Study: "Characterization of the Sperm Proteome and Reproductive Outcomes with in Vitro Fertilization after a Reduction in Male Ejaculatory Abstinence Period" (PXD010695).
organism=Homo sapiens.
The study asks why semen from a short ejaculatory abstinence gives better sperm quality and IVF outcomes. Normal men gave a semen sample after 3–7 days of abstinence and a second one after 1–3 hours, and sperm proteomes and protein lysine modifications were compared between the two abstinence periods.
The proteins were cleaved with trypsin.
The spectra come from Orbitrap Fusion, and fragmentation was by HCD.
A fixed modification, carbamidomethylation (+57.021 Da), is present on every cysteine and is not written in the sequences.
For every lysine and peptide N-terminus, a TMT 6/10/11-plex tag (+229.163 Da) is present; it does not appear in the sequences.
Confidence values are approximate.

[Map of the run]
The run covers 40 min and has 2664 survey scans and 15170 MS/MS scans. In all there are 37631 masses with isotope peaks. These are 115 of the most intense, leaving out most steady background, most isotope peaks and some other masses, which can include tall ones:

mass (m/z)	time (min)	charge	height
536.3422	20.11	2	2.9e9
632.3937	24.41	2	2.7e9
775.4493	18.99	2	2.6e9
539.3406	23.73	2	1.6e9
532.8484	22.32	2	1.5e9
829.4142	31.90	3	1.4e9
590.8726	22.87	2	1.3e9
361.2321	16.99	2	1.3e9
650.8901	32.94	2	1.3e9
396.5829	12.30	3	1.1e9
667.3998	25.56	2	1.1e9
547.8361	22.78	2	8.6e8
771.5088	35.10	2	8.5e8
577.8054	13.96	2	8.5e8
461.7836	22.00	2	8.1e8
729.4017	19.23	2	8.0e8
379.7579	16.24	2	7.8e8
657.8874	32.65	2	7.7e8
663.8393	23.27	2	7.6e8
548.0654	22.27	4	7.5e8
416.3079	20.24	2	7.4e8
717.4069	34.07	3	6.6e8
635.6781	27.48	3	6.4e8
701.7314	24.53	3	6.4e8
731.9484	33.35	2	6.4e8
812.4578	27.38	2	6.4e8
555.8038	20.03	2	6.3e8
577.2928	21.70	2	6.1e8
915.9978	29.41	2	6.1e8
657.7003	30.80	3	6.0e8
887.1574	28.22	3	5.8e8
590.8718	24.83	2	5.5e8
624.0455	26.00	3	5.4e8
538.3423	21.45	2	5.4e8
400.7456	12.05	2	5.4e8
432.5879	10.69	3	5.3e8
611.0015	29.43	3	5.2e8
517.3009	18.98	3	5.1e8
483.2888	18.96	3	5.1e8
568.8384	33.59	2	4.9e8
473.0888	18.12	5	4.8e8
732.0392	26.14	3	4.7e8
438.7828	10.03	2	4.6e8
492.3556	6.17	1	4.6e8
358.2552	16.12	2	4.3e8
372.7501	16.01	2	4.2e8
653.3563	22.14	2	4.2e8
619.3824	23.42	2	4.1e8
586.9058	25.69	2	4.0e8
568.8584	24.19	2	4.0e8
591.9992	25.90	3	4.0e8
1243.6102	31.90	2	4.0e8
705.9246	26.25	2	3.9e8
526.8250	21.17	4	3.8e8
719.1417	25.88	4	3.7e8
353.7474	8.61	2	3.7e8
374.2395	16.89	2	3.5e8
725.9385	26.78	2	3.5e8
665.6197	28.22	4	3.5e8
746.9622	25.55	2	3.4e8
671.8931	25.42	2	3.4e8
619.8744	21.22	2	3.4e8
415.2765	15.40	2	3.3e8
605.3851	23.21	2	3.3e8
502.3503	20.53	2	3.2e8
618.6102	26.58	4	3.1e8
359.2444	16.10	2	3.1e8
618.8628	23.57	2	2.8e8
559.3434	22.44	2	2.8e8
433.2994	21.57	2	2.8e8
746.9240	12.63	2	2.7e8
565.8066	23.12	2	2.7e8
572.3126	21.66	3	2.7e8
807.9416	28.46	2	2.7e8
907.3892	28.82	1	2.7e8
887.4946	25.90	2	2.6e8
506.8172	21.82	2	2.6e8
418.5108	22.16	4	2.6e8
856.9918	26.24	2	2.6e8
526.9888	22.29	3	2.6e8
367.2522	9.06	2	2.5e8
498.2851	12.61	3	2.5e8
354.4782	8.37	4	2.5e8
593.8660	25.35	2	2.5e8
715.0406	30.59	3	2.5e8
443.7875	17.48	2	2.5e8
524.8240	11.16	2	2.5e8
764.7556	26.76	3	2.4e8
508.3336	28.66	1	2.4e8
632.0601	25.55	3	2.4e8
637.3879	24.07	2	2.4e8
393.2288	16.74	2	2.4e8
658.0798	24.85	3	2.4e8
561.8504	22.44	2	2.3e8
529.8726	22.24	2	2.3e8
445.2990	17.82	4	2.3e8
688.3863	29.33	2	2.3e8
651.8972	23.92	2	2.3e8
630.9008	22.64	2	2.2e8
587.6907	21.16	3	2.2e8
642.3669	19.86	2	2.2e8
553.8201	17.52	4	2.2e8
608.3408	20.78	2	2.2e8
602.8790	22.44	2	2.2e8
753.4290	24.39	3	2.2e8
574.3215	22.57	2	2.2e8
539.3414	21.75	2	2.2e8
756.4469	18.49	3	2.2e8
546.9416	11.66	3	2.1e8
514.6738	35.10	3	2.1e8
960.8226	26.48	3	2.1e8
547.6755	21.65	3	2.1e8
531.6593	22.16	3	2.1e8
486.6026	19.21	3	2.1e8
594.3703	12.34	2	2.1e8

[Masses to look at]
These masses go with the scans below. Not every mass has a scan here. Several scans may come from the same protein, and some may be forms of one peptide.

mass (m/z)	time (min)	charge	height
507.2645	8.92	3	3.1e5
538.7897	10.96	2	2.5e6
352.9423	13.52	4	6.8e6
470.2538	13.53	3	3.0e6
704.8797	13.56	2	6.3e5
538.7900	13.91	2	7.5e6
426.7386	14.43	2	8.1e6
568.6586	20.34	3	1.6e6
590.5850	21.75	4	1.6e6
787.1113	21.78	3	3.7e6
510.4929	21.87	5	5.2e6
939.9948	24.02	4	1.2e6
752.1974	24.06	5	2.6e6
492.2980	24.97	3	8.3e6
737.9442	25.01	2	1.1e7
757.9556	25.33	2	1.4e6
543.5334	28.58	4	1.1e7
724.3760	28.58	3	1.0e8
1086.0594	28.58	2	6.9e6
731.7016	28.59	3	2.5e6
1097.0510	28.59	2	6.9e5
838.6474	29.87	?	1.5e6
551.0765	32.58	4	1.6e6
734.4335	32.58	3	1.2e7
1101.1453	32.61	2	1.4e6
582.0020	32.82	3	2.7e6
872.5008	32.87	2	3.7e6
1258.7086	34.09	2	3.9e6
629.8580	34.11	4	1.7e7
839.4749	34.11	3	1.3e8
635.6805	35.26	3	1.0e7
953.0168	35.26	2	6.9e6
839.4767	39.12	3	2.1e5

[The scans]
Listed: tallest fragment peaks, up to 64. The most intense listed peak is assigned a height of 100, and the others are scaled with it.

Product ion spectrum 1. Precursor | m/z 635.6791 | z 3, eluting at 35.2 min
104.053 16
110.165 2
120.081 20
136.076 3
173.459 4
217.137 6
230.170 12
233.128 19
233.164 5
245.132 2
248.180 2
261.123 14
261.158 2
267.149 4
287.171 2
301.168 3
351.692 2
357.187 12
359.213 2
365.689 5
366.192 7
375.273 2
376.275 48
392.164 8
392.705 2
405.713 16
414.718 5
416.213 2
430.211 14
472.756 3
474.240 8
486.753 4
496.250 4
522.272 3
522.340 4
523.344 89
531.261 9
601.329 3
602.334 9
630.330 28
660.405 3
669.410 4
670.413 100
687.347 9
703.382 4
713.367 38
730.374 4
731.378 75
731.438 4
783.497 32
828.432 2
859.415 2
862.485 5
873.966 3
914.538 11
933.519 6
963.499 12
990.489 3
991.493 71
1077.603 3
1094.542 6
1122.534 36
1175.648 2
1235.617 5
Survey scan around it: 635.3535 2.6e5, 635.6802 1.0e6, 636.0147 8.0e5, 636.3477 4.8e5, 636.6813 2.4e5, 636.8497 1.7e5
Rank 1: EDGVTPYMIFFK
Confidence in the match: confident, 99%
Other candidates: none
From: Translationally-controlled tumor protein (TPT1, P13693)
Labelled peaks: {"670.41": "y3", "523.34": "y2", "731.38": "b5", "991.49": "b7", "376.28": "y1", "713.37": "b5-H2O", "1122.53": "b8", "783.50": "y4", "630.33": "b4", "120.08": "F immonium", "233.13": "int(PY-CO)", "104.05": "M immonium", "261.12": "int(PY)", "963.50": "a7", "230.17": "tag ion", "914.54": "y5", "531.26": "b3", "602.33": "a4", "474.24": "b2", "392.16": "int(PYM)", "1094.54": "a8", "217.14": "int(MI-CO)", "1235.62": "b9", "233.16": "int(IF-CO)", "703.38": "a5", "1077.60": "y6", "136.08": "Y immonium", "828.43": "b6", "245.13": "int(MI)", "359.21": "b1", "261.16": "int(IF)"}

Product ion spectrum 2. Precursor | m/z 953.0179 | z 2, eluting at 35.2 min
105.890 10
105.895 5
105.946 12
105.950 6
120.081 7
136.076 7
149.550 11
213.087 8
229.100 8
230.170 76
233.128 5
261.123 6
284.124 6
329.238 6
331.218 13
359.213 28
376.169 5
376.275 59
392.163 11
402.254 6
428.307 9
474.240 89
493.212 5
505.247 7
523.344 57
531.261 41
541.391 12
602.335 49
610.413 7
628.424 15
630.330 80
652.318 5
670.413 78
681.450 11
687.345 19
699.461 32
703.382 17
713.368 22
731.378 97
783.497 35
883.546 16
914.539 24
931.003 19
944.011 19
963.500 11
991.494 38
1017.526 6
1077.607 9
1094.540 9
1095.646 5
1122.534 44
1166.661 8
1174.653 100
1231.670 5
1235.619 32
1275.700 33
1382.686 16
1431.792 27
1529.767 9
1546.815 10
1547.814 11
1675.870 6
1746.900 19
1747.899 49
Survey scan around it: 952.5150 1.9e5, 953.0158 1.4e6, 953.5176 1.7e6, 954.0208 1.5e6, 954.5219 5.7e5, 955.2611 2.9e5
The same neutral mass as scan 1, at another charge and at about the same time. Recurring here: scan 1's b8, b9, y1, y2, y3, y4, y5 and y6.
Rank 1: EDGVTPYMIFFK
Confidence in the match: confident, 99%
Other candidates: none
From: Translationally-controlled tumor protein (TPT1, P13693)
Labelled peaks: {"1174.65": "y7", "731.38": "b5", "474.24": "b2", "630.33": "b4", "670.41": "y3", "230.17": "tag ion", "376.28": "y1", "523.34": "y2", "602.34": "a4", "1122.53": "b8", "531.26": "b3", "991.49": "b7", "783.50": "y4", "1275.70": "y8", "1235.62": "b9", "359.21": "b1", "1431.79": "y10", "914.54": "y5", "713.37": "b5-H2O", "944.01": "precursor-H2O 2+", "703.38": "a5", "1382.69": "b10", "331.22": "a1", "392.16": "int(PYM)", "963.50": "a7", "1547.81": "y11 M+1", "1546.82": "y11", "1529.77": "b11", "1094.54": "a8", "1077.61": "y6", "136.08": "Y immonium", "120.08": "F immonium", "505.25": "int(PYMI)", "261.12": "int(PY)", "652.32": "int(PYMIF)", "493.21": "int(TPYM)", "233.13": "int(PY-CO)"}

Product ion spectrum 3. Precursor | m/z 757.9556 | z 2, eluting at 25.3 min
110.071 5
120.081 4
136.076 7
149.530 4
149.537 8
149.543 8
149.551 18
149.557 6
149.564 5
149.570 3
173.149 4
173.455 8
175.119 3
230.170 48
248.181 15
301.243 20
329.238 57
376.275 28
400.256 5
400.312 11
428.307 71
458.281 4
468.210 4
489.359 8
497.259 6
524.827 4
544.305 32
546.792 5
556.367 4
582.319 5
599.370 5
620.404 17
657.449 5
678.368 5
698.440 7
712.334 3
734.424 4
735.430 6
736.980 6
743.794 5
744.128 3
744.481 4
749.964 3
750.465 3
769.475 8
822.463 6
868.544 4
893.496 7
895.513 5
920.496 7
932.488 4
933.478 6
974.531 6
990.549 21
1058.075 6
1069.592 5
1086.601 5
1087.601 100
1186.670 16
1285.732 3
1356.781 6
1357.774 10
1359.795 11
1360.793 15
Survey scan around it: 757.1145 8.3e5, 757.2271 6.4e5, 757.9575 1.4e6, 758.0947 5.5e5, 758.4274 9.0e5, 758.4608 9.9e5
Rank 1: VVPPASN(deam)MLK
Confidence in the match: confident, 99%
Other candidates: none
From: Cysteine-rich secretory protein 1 (CRISP1, P54107)
Labelled peaks: {"1087.60": "y8", "428.31": "b2", "329.24": "b1", "230.17": "tag ion", "544.31": "y8 2+", "376.28": "y1", "990.55": "y7", "301.24": "a1", "620.40": "y3", "1186.67": "y9", "400.31": "a2", "489.36": "y2", "893.50": "y6", "822.46": "y5", "735.43": "y4", "1069.59": "y8-H2O", "895.51": "b7", "468.21": "int(PPASN(deam))"}

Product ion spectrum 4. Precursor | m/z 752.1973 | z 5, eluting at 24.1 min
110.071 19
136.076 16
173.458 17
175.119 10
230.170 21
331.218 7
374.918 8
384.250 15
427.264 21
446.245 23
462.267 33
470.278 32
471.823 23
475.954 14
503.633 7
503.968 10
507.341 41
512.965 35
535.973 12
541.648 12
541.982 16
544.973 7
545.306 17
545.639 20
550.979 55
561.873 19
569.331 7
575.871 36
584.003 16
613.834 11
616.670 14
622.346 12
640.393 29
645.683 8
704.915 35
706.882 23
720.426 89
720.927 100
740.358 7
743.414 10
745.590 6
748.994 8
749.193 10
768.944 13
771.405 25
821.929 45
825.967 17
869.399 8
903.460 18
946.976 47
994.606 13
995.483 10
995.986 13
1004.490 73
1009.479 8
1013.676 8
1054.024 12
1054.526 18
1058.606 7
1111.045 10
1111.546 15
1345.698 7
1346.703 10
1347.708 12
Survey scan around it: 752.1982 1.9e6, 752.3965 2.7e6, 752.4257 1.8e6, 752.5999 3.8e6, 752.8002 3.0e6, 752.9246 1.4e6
Rank 1: KLLEAHEEQNVDSYTESVKEYDSISR
Confidence in the match: confident, 99%
Other candidates: none
From: Alpha-soluble NSF attachment protein (NAPA, P54920)
Labelled peaks: {"1004.49": "y15 2+", "550.98": "b10 3+", "946.98": "y14 2+", "821.93": "y12 2+", "507.34": "b5 2+", "575.87": "b6 2+", "512.97": "b9 3+", "704.92": "b8 2+", "462.27": "y4", "470.28": "b8 3+", "640.39": "b7 2+", "771.41": "y11 2+", "706.88": "y10 2+", "471.82": "b4 2+", "230.17": "tag ion", "427.26": "b7 3+", "110.07": "H immonium", "1054.53": "y16 2+ M+1", "903.46": "y13 2+", "825.97": "b10 2+", "136.08": "Y immonium", "584.00": "b11 3+", "1111.55": "y17 2+ M+1", "384.25": "b6 3+", "768.94": "b9 2+", "995.99": "y15-NH3 2+", "1054.02": "y16 2+", "622.35": "b12 3+", "613.83": "y8 2+", "1111.05": "y17 2+", "175.12": "y1", "995.48": "y15-H2O 2+", "1013.68": "b5", "869.40": "y7", "740.36": "y6"}

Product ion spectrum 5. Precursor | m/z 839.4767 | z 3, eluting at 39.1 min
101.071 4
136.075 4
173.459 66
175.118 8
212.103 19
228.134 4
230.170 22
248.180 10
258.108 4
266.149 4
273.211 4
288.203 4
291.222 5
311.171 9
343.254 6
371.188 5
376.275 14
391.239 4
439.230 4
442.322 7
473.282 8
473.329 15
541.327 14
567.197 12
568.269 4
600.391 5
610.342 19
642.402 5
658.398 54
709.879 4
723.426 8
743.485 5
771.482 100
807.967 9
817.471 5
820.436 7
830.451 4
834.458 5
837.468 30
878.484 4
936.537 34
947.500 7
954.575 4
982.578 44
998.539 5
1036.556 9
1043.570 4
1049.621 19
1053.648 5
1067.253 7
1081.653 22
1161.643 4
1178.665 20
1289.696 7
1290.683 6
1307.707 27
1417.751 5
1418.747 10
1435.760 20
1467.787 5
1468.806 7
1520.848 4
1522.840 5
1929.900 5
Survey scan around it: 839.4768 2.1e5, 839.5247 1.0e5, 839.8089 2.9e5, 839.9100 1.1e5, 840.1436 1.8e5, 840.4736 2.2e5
Rank 1: LVTDLPNVQEEIVNIHNALR
Confidence in the match: confident, 99%
Other candidates: none
From: Cysteine-rich secretory protein 1 (CRISP1, P54107)
Labelled peaks: {"771.48": "b5", "658.40": "b4", "982.58": "b7", "936.54": "y8", "837.47": "y7", "1307.71": "y11", "230.17": "tag ion", "1081.65": "b8", "1178.67": "y10", "1435.76": "y12", "1049.62": "y9", "212.10": "int(PN)", "610.34": "y5", "1418.75": "y12-NH3", "311.17": "int(PNV)", "473.28": "y4", "723.43": "y6", "175.12": "y1", "1289.70": "y11-H2O", "820.44": "y7-NH3", "442.32": "b2", "343.25": "b1", "1290.68": "y11-NH3", "1417.75": "y12-H2O", "1467.79": "b11", "1053.65": "a8", "743.49": "a5", "288.20": "y2", "101.07": "Q immonium", "228.13": "int(VQ)", "439.23": "int(PNVQ)", "258.11": "int(QE)", "568.27": "int(PNVQE)", "1161.64": "y10-NH3", "709.88": "y12-NH3 2+"}

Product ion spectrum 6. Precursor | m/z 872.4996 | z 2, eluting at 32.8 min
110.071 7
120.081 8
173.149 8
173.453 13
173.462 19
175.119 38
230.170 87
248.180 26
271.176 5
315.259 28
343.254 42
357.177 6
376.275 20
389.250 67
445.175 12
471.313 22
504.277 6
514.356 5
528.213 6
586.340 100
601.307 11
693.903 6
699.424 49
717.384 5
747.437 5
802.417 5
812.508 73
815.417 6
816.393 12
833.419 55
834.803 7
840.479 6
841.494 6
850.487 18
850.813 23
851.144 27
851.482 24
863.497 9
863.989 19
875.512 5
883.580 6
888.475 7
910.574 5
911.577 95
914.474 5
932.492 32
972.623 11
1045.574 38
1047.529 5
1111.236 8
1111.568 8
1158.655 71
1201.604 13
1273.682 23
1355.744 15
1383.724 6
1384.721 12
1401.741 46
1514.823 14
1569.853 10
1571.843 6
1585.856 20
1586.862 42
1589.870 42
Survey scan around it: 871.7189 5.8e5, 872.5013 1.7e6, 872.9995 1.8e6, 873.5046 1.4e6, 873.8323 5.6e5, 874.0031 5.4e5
Rank 1: IQDIIVPTMDTIR
Confidence in the match: confident, 99%
Other candidates: none
From: Dynein axonemal heavy chain 12 (DNAH12, Q6ZR08)
Labelled peaks: {"586.34": "b3", "911.58": "b6", "230.17": "tag ion", "812.51": "b5", "1158.66": "y10", "389.25": "y3", "833.42": "y7", "699.42": "b4", "1401.74": "y12", "343.25": "b1", "1045.57": "y9", "175.12": "y1", "932.49": "y8", "315.26": "a1", "1273.68": "y11", "471.31": "b2", "863.99": "precursor-NH3 2+", "1355.74": "b10", "816.39": "y7-NH3", "445.18": "int(PTMD)", "1384.72": "y12-NH3", "863.50": "precursor-H2O 2+", "1383.72": "y12-H2O", "504.28": "y4", "357.18": "int(QDI)", "883.58": "a6", "271.18": "y2-NH3", "914.47": "y8-H2O"}

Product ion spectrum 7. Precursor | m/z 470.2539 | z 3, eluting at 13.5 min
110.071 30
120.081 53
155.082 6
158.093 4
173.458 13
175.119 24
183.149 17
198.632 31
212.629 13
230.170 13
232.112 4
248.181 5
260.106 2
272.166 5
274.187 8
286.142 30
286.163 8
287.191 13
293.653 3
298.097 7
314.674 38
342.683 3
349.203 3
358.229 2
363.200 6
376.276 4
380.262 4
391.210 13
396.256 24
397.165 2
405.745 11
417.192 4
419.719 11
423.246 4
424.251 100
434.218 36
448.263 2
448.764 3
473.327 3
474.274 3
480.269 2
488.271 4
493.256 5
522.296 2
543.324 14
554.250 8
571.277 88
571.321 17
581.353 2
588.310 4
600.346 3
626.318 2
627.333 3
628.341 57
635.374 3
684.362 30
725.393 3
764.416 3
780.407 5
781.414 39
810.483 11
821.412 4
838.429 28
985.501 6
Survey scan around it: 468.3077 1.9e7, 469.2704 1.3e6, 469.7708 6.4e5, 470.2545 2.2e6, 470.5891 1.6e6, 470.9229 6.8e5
Rank 1: GHFGPIHCVR
Confidence in the match: confident, 99%
Other candidates: none
From: Serine-threonine kinase receptor-associated protein (STRAP, Q9Y3F4)
Labelled peaks: {"424.25": "b2", "571.28": "y4", "628.34": "b4", "120.08": "F immonium", "781.41": "y6", "314.67": "b4 2+", "434.22": "y3", "110.07": "H immonium", "684.36": "y5", "286.14": "y4 2+", "838.43": "y7", "175.12": "y1", "396.26": "a2", "571.32": "b3", "543.32": "a3", "230.17": "tag ion", "212.63": "b2 2+", "391.21": "y6 2+", "287.19": "b1", "419.72": "y7 2+", "554.25": "y4-NH3", "286.16": "b3 2+", "274.19": "y2", "298.10": "int(HC)", "155.08": "int(GP)", "363.20": "b5 2+", "985.50": "y8", "493.26": "y8 2+", "417.19": "y3-NH3", "821.41": "y7-NH3", "158.09": "y1-NH3", "232.11": "int(CV-CO)", "488.27": "b7 2+", "342.68": "y5 2+", "600.35": "a4", "725.39": "b5", "260.11": "int(CV)", "397.17": "int(HCV)"}

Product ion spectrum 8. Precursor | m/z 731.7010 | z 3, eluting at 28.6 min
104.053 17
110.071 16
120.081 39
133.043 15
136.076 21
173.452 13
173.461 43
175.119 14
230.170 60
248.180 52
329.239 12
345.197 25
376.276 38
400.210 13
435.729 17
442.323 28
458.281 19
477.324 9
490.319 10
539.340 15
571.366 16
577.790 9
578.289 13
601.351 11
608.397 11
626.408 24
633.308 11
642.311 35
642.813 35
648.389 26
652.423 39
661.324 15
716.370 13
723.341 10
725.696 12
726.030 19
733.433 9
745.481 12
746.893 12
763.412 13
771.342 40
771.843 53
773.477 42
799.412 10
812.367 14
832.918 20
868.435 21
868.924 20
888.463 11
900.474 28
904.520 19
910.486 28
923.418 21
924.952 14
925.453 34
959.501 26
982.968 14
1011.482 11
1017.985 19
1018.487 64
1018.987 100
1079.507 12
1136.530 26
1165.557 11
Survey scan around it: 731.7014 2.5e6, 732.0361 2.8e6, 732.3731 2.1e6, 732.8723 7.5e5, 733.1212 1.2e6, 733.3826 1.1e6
Rank 1: DLISHDEMFSDIYK with a sodium ion in place of a proton (+21.982 Da) (unlocalised)
Confidence in the match: fairly confident, 90%
Other candidates: none
From: Translationally-controlled tumor protein (TPT1, P13693)
Labelled peaks: {"230.17": "tag ion", "771.84": "b11 2+ M+1", "771.34": "b11 2+", "120.08": "F immonium", "652.42": "y3", "376.28": "y1", "642.81": "y8 2+ M+1", "642.31": "y8 2+", "910.49": "b6", "345.20": "b1", "136.08": "Y immonium", "726.03": "precursor-NH3 3+", "458.28": "b2", "104.05": "M immonium", "110.07": "H immonium", "571.37": "b3", "539.34": "y2", "924.95": "y13 2+", "725.70": "precursor-H2O 3+", "633.31": "y8-H2O 2+", "577.79": "y7 2+"}

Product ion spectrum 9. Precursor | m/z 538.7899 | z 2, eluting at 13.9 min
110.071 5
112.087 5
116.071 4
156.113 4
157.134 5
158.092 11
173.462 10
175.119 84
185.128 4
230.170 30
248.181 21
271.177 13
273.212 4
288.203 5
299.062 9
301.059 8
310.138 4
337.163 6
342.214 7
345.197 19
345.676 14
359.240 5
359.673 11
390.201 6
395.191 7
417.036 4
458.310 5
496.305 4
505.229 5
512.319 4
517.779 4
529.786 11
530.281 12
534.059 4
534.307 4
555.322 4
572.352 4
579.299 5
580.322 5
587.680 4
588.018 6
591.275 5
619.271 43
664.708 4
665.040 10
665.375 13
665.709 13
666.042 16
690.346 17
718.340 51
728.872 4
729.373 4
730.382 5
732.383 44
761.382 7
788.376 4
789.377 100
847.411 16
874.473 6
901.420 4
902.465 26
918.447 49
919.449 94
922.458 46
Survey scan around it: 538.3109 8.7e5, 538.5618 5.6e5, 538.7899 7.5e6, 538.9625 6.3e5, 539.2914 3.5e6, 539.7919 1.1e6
Rank 1: DCNVAIR
Confidence in the match: confident, 99%
Other candidates: none
From: WASH complex subunit 5 (WASHC5, Q12768)
Labelled peaks: {"789.38": "b5", "175.12": "y1", "718.34": "b4", "732.38": "y6", "619.27": "b3", "230.17": "tag ion", "902.47": "b6", "345.20": "b1", "690.35": "a4", "271.18": "y2-NH3", "530.28": "precursor-NH3 2+", "158.09": "y1-NH3", "529.79": "precursor-H2O 2+", "342.21": "y3-NH3", "761.38": "a5", "874.47": "a6", "112.09": "R-NH3 immonium", "359.24": "y3", "458.31": "y4", "505.23": "b2", "157.13": "int(AI-CO)", "591.28": "a3", "288.20": "y2", "185.13": "int(AI)", "555.32": "y5-NH3", "572.35": "y5"}

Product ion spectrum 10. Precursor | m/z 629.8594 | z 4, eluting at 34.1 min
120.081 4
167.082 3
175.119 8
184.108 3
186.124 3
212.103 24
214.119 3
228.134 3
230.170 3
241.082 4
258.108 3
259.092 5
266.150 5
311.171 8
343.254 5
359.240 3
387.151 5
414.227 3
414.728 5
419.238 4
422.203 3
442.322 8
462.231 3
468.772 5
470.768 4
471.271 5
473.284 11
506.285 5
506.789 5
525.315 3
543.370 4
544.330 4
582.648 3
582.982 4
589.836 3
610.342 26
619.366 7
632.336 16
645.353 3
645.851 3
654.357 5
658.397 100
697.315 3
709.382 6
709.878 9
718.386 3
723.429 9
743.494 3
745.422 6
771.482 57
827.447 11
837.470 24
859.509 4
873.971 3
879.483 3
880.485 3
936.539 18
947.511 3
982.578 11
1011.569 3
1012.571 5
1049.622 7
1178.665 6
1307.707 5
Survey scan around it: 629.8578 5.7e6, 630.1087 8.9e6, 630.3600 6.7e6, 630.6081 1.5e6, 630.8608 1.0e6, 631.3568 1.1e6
Same neutral mass as scan 5, at another charge, but 5 min earlier. Recurring here: that scan's y4, y5, y6, y7, y8, y9, y10 and y11.
Rank 1: LVTDLPNVQEEIVNIHNALR
Confidence in the match: confident, 99%
Other candidates: none
From: Cysteine-rich secretory protein 1 (CRISP1, P54107)
Labelled peaks: {"658.40": "b4", "771.48": "b5", "610.34": "y5", "837.47": "y7", "212.10": "int(PN)", "936.54": "y8", "473.28": "y4", "982.58": "b7", "709.88": "y12-NH3 2+", "723.43": "y6", "311.17": "int(PNV)", "175.12": "y1", "442.32": "b2", "1049.62": "y9", "1178.67": "y10", "709.38": "y12-H2O 2+", "468.77": "y8 2+", "654.36": "y11 2+", "343.25": "b1", "1307.71": "y11", "259.09": "int(EE)", "387.15": "int(QEE)", "582.98": "y15 3+ M+1", "241.08": "int(EE-H2O)", "419.24": "y7 2+", "543.37": "b3", "230.17": "tag ion", "525.32": "y9 2+", "228.13": "int(VQ)", "359.24": "y3", "184.11": "int(PN-CO)", "718.39": "y12 2+", "214.12": "int(NV)", "258.11": "int(QE)", "582.65": "y15 3+", "645.85": "y11-H2O 2+ M+1", "186.12": "int(NV-CO)", "645.35": "y11-H2O 2+", "697.32": "int(PNVQEE)", "589.84": "y10 2+"}

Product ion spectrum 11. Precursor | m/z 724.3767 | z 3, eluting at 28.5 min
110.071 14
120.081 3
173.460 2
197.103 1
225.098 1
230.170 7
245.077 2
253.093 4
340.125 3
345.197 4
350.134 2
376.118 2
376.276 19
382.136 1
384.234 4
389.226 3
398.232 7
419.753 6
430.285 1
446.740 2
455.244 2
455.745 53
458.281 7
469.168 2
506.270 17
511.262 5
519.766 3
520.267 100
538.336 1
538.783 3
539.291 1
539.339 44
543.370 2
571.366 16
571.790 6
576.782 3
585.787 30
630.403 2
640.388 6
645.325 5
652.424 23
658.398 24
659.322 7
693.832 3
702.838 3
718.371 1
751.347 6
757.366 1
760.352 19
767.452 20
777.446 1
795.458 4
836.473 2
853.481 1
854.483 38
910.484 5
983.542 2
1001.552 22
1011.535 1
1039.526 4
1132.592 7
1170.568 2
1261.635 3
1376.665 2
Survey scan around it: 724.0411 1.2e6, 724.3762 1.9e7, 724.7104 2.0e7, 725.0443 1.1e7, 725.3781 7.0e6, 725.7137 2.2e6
Relative to scan 8, the neutral mass is about 21.97 Da lighter. Shared peaks include scan 8's b1, b2, b3, b6, y1, y2 and y3. Moved by the same mass, divided by the ion's charge: scan 8's b11 2+ to 760.35.
Rank 1: DLISHDEMFSDIYK
Confidence in the match: confident, 99%
Other candidates: none
From: Translationally-controlled tumor protein (TPT1, P13693)
Labelled peaks: {"520.27": "b7 2+", "455.75": "b6 2+", "539.34": "y2", "854.48": "y5", "585.79": "b8 2+", "658.40": "b4", "652.42": "y3", "1001.55": "y6", "767.45": "y4", "376.28": "y1", "760.35": "b11 2+", "571.37": "b3", "110.07": "H immonium", "458.28": "b2", "230.17": "tag ion", "1132.59": "y7", "398.23": "b5 2+", "659.32": "b9 2+", "640.39": "b4-H2O", "751.35": "b11-H2O 2+", "910.48": "b6", "511.26": "b7-H2O 2+", "795.46": "b5", "253.09": "int(HD)", "345.20": "b1", "1039.53": "b7", "1261.64": "y8", "693.83": "b10-H2O 2+", "389.23": "b5-H2O 2+", "340.13": "int(SHD)", "702.84": "b10 2+", "120.08": "F immonium", "576.78": "b8-H2O 2+", "1376.67": "y9", "245.08": "int(DE)", "446.74": "b6-H2O 2+", "836.47": "y5-H2O", "1170.57": "b8", "376.12": "int(DEM)", "543.37": "a3", "350.13": "int(FSD)", "469.17": "int(SHDE)", "630.40": "a4", "983.54": "y6-H2O", "225.10": "int(SH)", "777.45": "b5-H2O", "718.37": "precursor-H2O 3+", "382.14": "int(HDE)", "430.29": "a2", "1011.54": "a7", "757.37": "y10 2+", "197.10": "int(SH-CO)"}

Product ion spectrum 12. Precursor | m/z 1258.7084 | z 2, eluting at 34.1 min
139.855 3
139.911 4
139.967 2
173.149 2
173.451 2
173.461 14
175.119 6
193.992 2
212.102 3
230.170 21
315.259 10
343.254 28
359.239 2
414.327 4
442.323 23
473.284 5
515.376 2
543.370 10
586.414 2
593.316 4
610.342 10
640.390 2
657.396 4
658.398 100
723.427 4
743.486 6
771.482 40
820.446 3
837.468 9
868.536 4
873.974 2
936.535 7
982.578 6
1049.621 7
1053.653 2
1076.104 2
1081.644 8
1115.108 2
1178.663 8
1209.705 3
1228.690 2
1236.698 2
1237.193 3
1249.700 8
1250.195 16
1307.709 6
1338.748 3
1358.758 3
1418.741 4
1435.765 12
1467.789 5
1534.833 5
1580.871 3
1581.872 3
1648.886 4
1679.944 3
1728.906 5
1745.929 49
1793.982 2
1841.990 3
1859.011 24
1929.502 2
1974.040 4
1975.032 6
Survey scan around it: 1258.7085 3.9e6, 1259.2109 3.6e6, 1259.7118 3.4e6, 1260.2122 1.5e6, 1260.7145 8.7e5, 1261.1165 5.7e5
Same neutral mass as scan 5, in a different charge state, but 5 min earlier. The peaks in common include that scan's y5, y6, y7, y8, y9, y10, y11 and y12.
Rank 1: LVTDLPNVQEEIVNIHNALR
Confidence in the match: confident, 99%
Other candidates: none
From: Cysteine-rich secretory protein 1 (CRISP1, P54107)
Labelled peaks: {"658.40": "b4", "1745.93": "y15", "771.48": "b5", "343.25": "b1", "1859.01": "y16", "442.32": "b2", "230.17": "tag ion", "1250.20": "precursor-NH3 2+", "1435.77": "y12", "315.26": "a1", "610.34": "y5", "543.37": "b3", "837.47": "y7", "1178.66": "y10", "1249.70": "precursor-H2O 2+", "1081.64": "b8", "936.54": "y8", "1049.62": "y9", "982.58": "b7", "1307.71": "y11", "175.12": "y1", "1975.03": "y17 M+1", "743.49": "a5", "1534.83": "y13", "1467.79": "b11", "1728.91": "y15-NH3", "473.28": "y4", "414.33": "a2", "723.43": "y6", "1974.04": "y17", "1648.89": "y14", "593.32": "y5-NH3", "1418.74": "y12-NH3", "868.54": "b6", "820.45": "y7-NH3", "1581.87": "b12 M+1", "1209.71": "b9", "1841.99": "y16-NH3", "1338.75": "b10", "212.10": "int(PN)", "1580.87": "b12", "1679.94": "b13", "1053.65": "a8", "640.39": "b4-H2O", "359.24": "y3", "1115.11": "b18 2+", "1793.98": "b14", "515.38": "a3"}

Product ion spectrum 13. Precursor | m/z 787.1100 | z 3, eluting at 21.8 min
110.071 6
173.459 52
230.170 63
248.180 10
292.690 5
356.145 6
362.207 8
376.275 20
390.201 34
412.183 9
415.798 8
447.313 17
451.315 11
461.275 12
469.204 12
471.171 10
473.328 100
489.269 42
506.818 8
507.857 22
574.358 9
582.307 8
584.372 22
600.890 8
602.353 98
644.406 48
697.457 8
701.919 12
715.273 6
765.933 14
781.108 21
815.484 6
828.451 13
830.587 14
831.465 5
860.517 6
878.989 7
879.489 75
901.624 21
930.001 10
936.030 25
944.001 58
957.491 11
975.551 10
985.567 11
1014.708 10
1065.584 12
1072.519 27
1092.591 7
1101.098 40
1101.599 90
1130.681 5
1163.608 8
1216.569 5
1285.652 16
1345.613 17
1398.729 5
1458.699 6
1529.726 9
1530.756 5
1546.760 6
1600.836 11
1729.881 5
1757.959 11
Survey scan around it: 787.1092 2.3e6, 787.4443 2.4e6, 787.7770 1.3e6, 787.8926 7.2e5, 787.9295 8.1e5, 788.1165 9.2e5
Rank 1: CVLPEEDSGELAKPK
Confidence in the match: confident, 99%
Other candidates: none
From: Serine-threonine kinase receptor-associated protein (STRAP, Q9Y3F4)
Labelled peaks: {"473.33": "y2", "602.35": "b3", "879.49": "y12 2+", "230.17": "tag ion", "944.00": "b13 2+", "644.41": "y8 2+", "489.27": "b2", "390.20": "b1", "1072.52": "b7", "936.03": "y13 2+", "507.86": "y5 2+", "901.62": "y4", "781.11": "precursor-H2O 3+", "376.28": "y1", "1345.61": "b10", "830.59": "y3", "828.45": "b5", "461.28": "a2", "701.92": "y9 2+", "451.32": "y4 2+", "957.49": "b6", "1757.96": "y12", "985.57": "y14 2+", "1014.71": "y5", "471.17": "int(PEED)", "574.36": "a3", "1529.73": "b12", "362.21": "a1", "415.80": "y3 2+", "600.89": "y7 2+", "356.15": "int(PEE)", "1458.70": "b11", "1216.57": "b9"}

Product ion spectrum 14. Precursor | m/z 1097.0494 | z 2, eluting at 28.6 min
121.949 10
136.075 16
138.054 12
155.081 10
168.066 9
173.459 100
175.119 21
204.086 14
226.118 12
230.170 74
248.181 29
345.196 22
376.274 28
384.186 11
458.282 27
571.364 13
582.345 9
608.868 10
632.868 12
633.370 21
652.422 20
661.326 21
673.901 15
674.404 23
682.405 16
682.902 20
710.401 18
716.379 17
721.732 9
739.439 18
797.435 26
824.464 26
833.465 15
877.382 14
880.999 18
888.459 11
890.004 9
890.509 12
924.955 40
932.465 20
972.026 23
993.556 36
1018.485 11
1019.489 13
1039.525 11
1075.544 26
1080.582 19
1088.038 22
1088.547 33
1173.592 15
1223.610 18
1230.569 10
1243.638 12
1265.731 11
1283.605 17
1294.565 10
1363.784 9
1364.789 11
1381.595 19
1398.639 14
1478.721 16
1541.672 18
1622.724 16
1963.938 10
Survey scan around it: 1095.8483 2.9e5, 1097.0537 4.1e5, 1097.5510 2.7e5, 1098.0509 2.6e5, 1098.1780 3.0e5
The same neutral mass as scan 8, at another charge and at about the same time. Recurring here: scan 8's b1, b2, b3, y1, y3 and y13 2+.
Rank 1: DLISHDEMFSDIYK with a sodium ion in place of a proton (+21.982 Da) (unlocalised)
Confidence in the match: fairly confident, 90%
Other candidates: none
From: Translationally-controlled tumor protein (TPT1, P13693)
Labelled peaks: {"230.17": "tag ion", "924.96": "y13 2+", "1088.55": "precursor-H2O 2+ M+1", "376.27": "y1", "458.28": "b2", "1088.04": "precursor-H2O 2+", "345.20": "b1", "652.42": "y3", "1541.67": "b11", "1283.61": "y8", "1622.72": "y11", "136.08": "Y immonium", "1398.64": "y9", "571.36": "b3", "1039.53": "b7"}

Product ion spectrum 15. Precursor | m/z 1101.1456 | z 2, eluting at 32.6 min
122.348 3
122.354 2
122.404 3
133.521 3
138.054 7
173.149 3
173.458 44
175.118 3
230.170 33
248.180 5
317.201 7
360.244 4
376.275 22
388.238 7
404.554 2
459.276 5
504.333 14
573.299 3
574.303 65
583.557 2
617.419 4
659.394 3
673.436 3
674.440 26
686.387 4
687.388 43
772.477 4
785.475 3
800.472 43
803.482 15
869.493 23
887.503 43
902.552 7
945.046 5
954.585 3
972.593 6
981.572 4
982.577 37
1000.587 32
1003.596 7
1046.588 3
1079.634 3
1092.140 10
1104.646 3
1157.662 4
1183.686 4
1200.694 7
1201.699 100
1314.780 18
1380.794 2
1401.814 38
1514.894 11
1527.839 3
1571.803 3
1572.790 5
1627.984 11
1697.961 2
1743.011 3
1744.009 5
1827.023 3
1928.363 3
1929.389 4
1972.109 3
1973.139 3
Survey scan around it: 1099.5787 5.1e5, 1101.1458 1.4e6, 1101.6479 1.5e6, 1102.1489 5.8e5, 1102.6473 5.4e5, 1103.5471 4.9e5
Rank 1: SAADLISLPTTVEGLQK
Confidence in the match: confident, 99%
Other candidates: none
From: EF-hand calcium-binding domain-containing protein 14 (EFCAB14, O75071)
Labelled peaks: {"1201.70": "y9", "574.30": "b4", "887.50": "b7", "687.39": "b5", "800.47": "b6", "1401.81": "y11", "982.58": "b8-H2O", "230.17": "tag ion", "1000.59": "b8", "674.44": "y4", "869.49": "b7-H2O", "376.28": "y1", "1314.78": "y10", "803.48": "y5", "504.33": "y2", "1514.89": "y12", "1627.98": "y13", "1092.14": "precursor-H2O 2+", "902.55": "y6", "388.24": "b2", "317.20": "b1", "1003.60": "y7", "972.59": "a8", "459.28": "b3", "1744.01": "y14 M+1", "617.42": "y3", "772.48": "a6", "1183.69": "y9-H2O", "360.24": "a2", "1743.01": "y14", "1527.84": "b13", "1104.65": "y8", "1079.63": "b9-H2O", "659.39": "a5", "785.48": "y5-H2O", "1697.96": "b15", "1380.79": "b12-H2O"}

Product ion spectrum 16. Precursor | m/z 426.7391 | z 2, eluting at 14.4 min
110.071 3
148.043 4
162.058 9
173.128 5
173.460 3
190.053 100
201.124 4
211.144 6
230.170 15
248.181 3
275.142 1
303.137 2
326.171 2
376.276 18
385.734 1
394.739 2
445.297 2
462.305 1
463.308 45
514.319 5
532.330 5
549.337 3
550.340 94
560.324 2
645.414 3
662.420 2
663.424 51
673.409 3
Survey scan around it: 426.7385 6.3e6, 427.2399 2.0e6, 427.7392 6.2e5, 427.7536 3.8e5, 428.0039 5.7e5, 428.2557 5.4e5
Rank 1: none found

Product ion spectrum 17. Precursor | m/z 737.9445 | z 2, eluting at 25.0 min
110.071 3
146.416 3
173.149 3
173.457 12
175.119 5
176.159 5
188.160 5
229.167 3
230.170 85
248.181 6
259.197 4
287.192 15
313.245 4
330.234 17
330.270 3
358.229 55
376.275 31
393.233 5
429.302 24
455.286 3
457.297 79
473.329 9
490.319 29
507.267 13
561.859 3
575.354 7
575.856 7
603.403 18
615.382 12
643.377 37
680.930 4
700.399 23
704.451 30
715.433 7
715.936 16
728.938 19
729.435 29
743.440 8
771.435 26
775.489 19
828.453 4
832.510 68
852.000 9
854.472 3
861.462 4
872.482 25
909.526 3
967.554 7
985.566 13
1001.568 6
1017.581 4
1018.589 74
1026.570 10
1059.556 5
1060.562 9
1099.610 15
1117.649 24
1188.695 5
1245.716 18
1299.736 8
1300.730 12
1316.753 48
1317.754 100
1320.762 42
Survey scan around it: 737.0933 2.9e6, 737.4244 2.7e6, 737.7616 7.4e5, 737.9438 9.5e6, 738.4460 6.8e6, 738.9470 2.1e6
Rank 1: GAVWGATLNK
Confidence in the match: confident, 99%
Other candidates: none
From: Serine-threonine kinase receptor-associated protein (STRAP, Q9Y3F4)
Labelled peaks: {"230.17": "tag ion", "457.30": "b3", "1018.59": "y7", "832.51": "y6", "358.23": "b2", "643.38": "b4", "376.28": "y1", "704.45": "y4", "729.44": "precursor-NH3 2+", "490.32": "y2", "771.44": "b6", "872.48": "b7", "1117.65": "y8", "429.30": "a3", "700.40": "b5", "728.94": "precursor-H2O 2+", "775.49": "y5", "603.40": "y3", "330.23": "a2", "1099.61": "b9", "287.19": "b1", "985.57": "b8", "615.38": "a4", "743.44": "a6", "967.55": "b8-H2O", "1001.57": "y7-NH3", "1188.70": "y9", "259.20": "a1", "854.47": "b7-H2O"}

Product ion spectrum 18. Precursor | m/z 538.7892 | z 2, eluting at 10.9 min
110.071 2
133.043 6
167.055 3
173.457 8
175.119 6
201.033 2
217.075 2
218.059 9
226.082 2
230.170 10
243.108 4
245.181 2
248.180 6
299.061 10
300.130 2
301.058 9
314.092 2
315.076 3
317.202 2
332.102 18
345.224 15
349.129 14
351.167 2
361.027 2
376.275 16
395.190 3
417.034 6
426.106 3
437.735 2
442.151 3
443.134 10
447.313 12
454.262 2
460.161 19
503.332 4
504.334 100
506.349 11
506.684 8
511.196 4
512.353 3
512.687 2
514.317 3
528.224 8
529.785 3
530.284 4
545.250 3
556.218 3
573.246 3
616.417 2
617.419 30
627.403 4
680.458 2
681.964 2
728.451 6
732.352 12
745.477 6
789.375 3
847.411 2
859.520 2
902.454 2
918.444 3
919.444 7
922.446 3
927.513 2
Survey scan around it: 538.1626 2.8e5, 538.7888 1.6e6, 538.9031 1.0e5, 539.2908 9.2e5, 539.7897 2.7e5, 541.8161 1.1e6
Rank 1: SHYDGIR
Confidence in the match: fairly confident, 90%
Other candidates: none
From: Striatin-4 (STRN4, Q9NRL3)
Labelled peaks: {"345.22": "y3", "732.35": "b4", "230.17": "tag ion", "175.12": "y1", "530.28": "precursor-H2O 2+ M+1", "529.79": "precursor-H2O 2+", "395.19": "b5 2+", "789.38": "b5", "110.07": "H immonium", "454.26": "b2", "902.45": "b6", "317.20": "b1"}

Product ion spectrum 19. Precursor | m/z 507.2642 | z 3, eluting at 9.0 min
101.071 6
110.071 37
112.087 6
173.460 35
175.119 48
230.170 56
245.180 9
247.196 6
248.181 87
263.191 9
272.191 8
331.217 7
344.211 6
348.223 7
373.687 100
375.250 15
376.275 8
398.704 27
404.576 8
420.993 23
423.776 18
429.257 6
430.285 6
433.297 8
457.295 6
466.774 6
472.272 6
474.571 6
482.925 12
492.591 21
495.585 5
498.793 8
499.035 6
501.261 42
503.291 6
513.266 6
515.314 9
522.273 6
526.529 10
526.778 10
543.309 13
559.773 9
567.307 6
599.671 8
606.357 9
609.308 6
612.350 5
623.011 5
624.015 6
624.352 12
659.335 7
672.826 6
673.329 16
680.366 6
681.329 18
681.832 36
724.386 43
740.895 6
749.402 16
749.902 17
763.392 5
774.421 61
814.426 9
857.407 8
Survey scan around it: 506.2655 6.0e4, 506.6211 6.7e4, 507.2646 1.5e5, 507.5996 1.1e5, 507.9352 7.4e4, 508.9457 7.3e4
Rank 1: none found

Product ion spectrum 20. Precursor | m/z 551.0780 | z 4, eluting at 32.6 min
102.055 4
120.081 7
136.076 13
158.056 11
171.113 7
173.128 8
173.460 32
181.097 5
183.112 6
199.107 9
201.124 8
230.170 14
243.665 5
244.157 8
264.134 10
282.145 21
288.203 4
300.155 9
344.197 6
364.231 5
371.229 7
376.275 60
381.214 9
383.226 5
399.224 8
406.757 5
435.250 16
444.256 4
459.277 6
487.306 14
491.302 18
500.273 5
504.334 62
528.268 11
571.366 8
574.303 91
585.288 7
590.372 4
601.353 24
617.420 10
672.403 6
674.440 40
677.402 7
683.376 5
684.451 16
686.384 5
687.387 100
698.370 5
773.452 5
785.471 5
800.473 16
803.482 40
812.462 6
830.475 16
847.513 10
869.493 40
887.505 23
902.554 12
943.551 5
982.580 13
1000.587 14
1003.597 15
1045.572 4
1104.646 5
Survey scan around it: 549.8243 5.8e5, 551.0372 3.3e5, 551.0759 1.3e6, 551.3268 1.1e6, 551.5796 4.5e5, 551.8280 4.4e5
The same neutral mass as scan 15, at another charge and at about the same time. Shared peaks include that scan's y1, y2, y3, y4, y5, y6, y7 and y8.
Rank 1: SAADLISLPTTVEGLQK
Confidence in the match: confident, 99%
Other candidates: none
From: EF-hand calcium-binding domain-containing protein 14 (EFCAB14, O75071)
Labelled peaks: {"687.39": "b5", "574.30": "b4", "504.33": "y2", "376.28": "y1", "674.44": "y4", "869.49": "b7-H2O", "803.48": "y5", "601.35": "y9 2+", "887.51": "b7", "800.47": "b6", "1003.60": "y7", "487.31": "y2-NH3", "1000.59": "b8", "230.17": "tag ion", "982.58": "b8-H2O", "902.55": "y6", "528.27": "int(PTTVE)", "617.42": "y3", "300.16": "int(ADL)", "199.11": "int(PT)", "173.13": "int(IS-CO)", "244.16": "y2-NH3 2+", "399.22": "int(SLPT)", "201.12": "int(IS)", "171.11": "int(GL)", "585.29": "int(PTTVEG)", "459.28": "b3", "183.11": "int(IS-H2O)", "181.10": "int(PT-H2O)", "785.47": "y5-H2O", "1104.65": "y8", "102.06": "E immonium"}

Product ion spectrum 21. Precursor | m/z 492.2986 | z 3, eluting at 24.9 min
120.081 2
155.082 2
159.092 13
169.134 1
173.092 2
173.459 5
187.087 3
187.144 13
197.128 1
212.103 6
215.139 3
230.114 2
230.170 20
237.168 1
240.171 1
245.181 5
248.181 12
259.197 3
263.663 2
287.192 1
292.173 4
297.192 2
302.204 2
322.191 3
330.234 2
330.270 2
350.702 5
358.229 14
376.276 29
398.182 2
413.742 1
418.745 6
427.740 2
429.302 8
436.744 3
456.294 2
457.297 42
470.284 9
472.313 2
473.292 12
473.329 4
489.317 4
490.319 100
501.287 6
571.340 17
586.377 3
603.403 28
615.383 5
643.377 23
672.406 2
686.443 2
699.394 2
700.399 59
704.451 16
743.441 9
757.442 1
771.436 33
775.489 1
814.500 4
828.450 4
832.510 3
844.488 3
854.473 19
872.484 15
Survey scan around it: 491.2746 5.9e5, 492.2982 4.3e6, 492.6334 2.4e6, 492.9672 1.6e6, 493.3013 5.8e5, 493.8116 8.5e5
The same neutral mass as scan 17, at another charge and at about the same time. Shared peaks include that scan's b6, b7, y1, y2, y3, y4, y5 and y6.
Rank 1: GAVWGATLNK
Confidence in the match: confident, 99%
Other candidates: none
From: Serine-threonine kinase receptor-associated protein (STRAP, Q9Y3F4)
Labelled peaks: {"490.32": "y2", "700.40": "b5", "457.30": "b3", "771.44": "b6", "376.28": "y1", "603.40": "y3", "643.38": "b4", "230.17": "tag ion", "854.47": "b7-H2O", "704.45": "y4", "872.48": "b7", "358.23": "b2", "159.09": "W immonium", "187.14": "int(TL-CO)", "473.29": "y2-NH3", "743.44": "a6", "429.30": "a3", "212.10": "int(GAT-H2O)", "501.29": "y7-NH3 2+", "615.38": "a4", "814.50": "y6-H2O", "259.20": "a1", "215.14": "int(TL)", "832.51": "y6", "844.49": "a7", "586.38": "y3-NH3", "230.11": "int(GAT)", "173.09": "int(AT)", "330.23": "a2", "672.41": "a5", "155.08": "int(AT-H2O)", "302.20": "y3 2+", "686.44": "y4-H2O", "287.19": "b1", "197.13": "int(TL-H2O)", "775.49": "y5"}

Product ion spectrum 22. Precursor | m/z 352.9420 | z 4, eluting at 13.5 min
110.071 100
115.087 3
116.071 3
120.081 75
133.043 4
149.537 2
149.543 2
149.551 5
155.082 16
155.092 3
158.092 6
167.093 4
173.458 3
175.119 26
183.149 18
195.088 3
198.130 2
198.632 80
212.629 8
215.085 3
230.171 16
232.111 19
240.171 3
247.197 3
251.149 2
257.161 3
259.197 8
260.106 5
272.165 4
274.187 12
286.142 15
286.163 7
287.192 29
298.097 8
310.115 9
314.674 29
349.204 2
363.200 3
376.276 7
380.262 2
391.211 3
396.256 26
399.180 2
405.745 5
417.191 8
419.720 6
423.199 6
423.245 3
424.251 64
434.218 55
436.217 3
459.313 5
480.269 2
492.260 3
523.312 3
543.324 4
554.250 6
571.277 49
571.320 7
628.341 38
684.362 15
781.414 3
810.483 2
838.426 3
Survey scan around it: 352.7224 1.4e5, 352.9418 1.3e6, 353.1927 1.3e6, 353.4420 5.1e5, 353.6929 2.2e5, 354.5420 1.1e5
The same neutral mass as scan 7, in a different charge state and at about the same time. Recurring here: scan 7's y2, y3, y4, y4 2+, y5, y6, y6 2+ and y7 2+.
Rank 1: GHFGPIHCVR
Confidence in the match: confident, 99%
Other candidates: none
From: Serine-threonine kinase receptor-associated protein (STRAP, Q9Y3F4)
Labelled peaks: {"110.07": "H immonium", "120.08": "F immonium", "424.25": "b2", "434.22": "y3", "571.28": "y4", "628.34": "b4", "287.19": "b1", "314.67": "b4 2+", "396.26": "a2", "175.12": "y1", "232.11": "int(CV-CO)", "155.08": "int(GP)", "230.17": "tag ion", "286.14": "y4 2+", "684.36": "y5", "274.19": "y2", "212.63": "b2 2+", "259.20": "a1", "298.10": "int(HC)", "417.19": "y3-NH3", "286.16": "b3 2+", "571.32": "b3", "419.72": "y7 2+", "158.09": "y1-NH3", "554.25": "y4-NH3", "260.11": "int(CV)", "543.32": "a3", "133.04": "C(cam) immonium", "363.20": "b5 2+", "391.21": "y6 2+", "257.16": "y2-NH3", "781.41": "y6", "251.15": "int(IH)"}

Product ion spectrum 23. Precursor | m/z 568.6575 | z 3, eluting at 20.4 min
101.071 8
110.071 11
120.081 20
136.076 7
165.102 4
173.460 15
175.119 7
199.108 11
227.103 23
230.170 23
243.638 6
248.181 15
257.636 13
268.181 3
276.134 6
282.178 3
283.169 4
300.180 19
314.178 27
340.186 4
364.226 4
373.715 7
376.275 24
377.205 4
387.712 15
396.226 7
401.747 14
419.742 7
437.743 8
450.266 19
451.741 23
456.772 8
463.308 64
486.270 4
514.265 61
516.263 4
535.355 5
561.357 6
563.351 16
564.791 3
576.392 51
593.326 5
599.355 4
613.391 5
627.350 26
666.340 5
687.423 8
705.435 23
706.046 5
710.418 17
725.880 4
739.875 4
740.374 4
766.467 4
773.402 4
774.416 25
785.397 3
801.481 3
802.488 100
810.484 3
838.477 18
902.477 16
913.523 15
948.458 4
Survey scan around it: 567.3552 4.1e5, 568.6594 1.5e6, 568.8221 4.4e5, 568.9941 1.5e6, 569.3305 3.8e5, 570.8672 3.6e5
Rank 1: M(ox)HIFQPEISK
Confidence in the match: confident, 99%
Other candidates: none
From: Dynein axonemal heavy chain 12 (DNAH12, Q6ZR08)
Labelled peaks: {"802.49": "y5", "463.31": "y2", "514.27": "b2", "576.39": "y3", "314.18": "b3 2+", "627.35": "b3", "774.42": "b4", "376.28": "y1", "230.17": "tag ion", "451.74": "b5 2+", "705.44": "y4", "227.10": "int(PE)", "120.08": "F immonium", "450.27": "b2-CH4SO", "838.48": "b5-CH4SO", "710.42": "b4-CH4SO", "902.48": "b5", "563.35": "b3-CH4SO", "387.71": "b4 2+", "913.52": "y6-NH3", "401.75": "y5 2+", "257.64": "b2 2+", "199.11": "int(PE-CO)", "110.07": "H immonium", "101.07": "Q immonium", "456.77": "y6-H2O 2+", "687.42": "y4-H2O", "276.13": "int(FQ)", "486.27": "a2", "377.21": "b1", "599.36": "a3", "340.19": "int(PEI)", "564.79": "b7 2+"}

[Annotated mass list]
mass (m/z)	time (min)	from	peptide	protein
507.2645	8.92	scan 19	unknown	-
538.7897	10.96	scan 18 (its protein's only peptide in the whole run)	SHYDGIR	STRN4 (rests on one peptide)
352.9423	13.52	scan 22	GHFGPIHCVR	STRAP
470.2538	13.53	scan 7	GHFGPIHCVR	STRAP
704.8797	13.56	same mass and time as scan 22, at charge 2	GHFGPIHCVR	STRAP
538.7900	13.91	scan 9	DCNVAIR	WASHC5
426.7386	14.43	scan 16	unknown	-
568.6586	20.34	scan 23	M(ox)HIFQPEISK	DNAH12
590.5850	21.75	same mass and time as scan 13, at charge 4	CVLPEEDSGELAKPK	STRAP
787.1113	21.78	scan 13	CVLPEEDSGELAKPK	STRAP
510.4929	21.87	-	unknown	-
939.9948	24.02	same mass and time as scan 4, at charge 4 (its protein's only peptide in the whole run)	KLLEAHEEQNVDSYTESVKEYDSISR	NAPA (rests on one peptide)
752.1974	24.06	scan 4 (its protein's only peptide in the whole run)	KLLEAHEEQNVDSYTESVKEYDSISR	NAPA (rests on one peptide)
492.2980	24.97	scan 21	GAVWGATLNK	STRAP
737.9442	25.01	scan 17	GAVWGATLNK	STRAP
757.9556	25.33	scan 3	VVPPASN(deam)MLK	CRISP1
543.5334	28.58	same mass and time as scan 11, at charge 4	DLISHDEMFSDIYK	TPT1
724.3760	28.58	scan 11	DLISHDEMFSDIYK	TPT1
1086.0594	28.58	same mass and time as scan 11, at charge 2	DLISHDEMFSDIYK	TPT1
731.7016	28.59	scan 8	DLISHDEMFSDIYK with a sodium ion in place of a proton (+21.982 Da); the site is not settled	TPT1
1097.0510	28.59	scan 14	DLISHDEMFSDIYK with a sodium ion in place of a proton (+21.982 Da); the site is not settled	TPT1
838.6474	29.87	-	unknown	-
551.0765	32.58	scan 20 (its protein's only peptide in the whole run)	SAADLISLPTTVEGLQK	EFCAB14 (rests on one peptide)
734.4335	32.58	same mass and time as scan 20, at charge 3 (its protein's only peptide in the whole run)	SAADLISLPTTVEGLQK	EFCAB14 (rests on one peptide)
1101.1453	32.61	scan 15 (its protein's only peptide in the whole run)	SAADLISLPTTVEGLQK	EFCAB14 (rests on one peptide)
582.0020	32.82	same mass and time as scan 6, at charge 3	IQDIIVPTMDTIR	DNAH12
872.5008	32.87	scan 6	IQDIIVPTMDTIR	DNAH12
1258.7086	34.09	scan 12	LVTDLPNVQEEIVNIHNALR	CRISP1
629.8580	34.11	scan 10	LVTDLPNVQEEIVNIHNALR	CRISP1
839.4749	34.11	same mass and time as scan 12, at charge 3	LVTDLPNVQEEIVNIHNALR	CRISP1
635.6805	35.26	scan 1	EDGVTPYMIFFK	TPT1
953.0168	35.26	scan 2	EDGVTPYMIFFK	TPT1
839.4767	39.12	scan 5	LVTDLPNVQEEIVNIHNALR	CRISP1

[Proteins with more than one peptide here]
- Scans 1, 2, 8, 11 and 14: 2 peptides of Translationally-controlled tumor protein (TPT1, P13693). These scans cover residues 6-19 and 153-164 of its 172 residues.
- Scans 3, 5, 10 and 12: 2 peptides of Cysteine-rich secretory protein 1 (CRISP1, P54107). These scans cover residues 33-52 and 55-64 of its 249 residues.
- Scans 6 and 23: 2 peptides of Dynein axonemal heavy chain 12 (DNAH12, Q6ZR08). These scans cover residues 1861-1873 and 2276-2285 of its 3092 residues.
- Scans 7, 13, 17, 21 and 22: 3 peptides of Serine-threonine kinase receptor-associated protein (STRAP, Q9Y3F4). These scans cover residues 60-69, 263-272 and 305-319 of its 350 residues.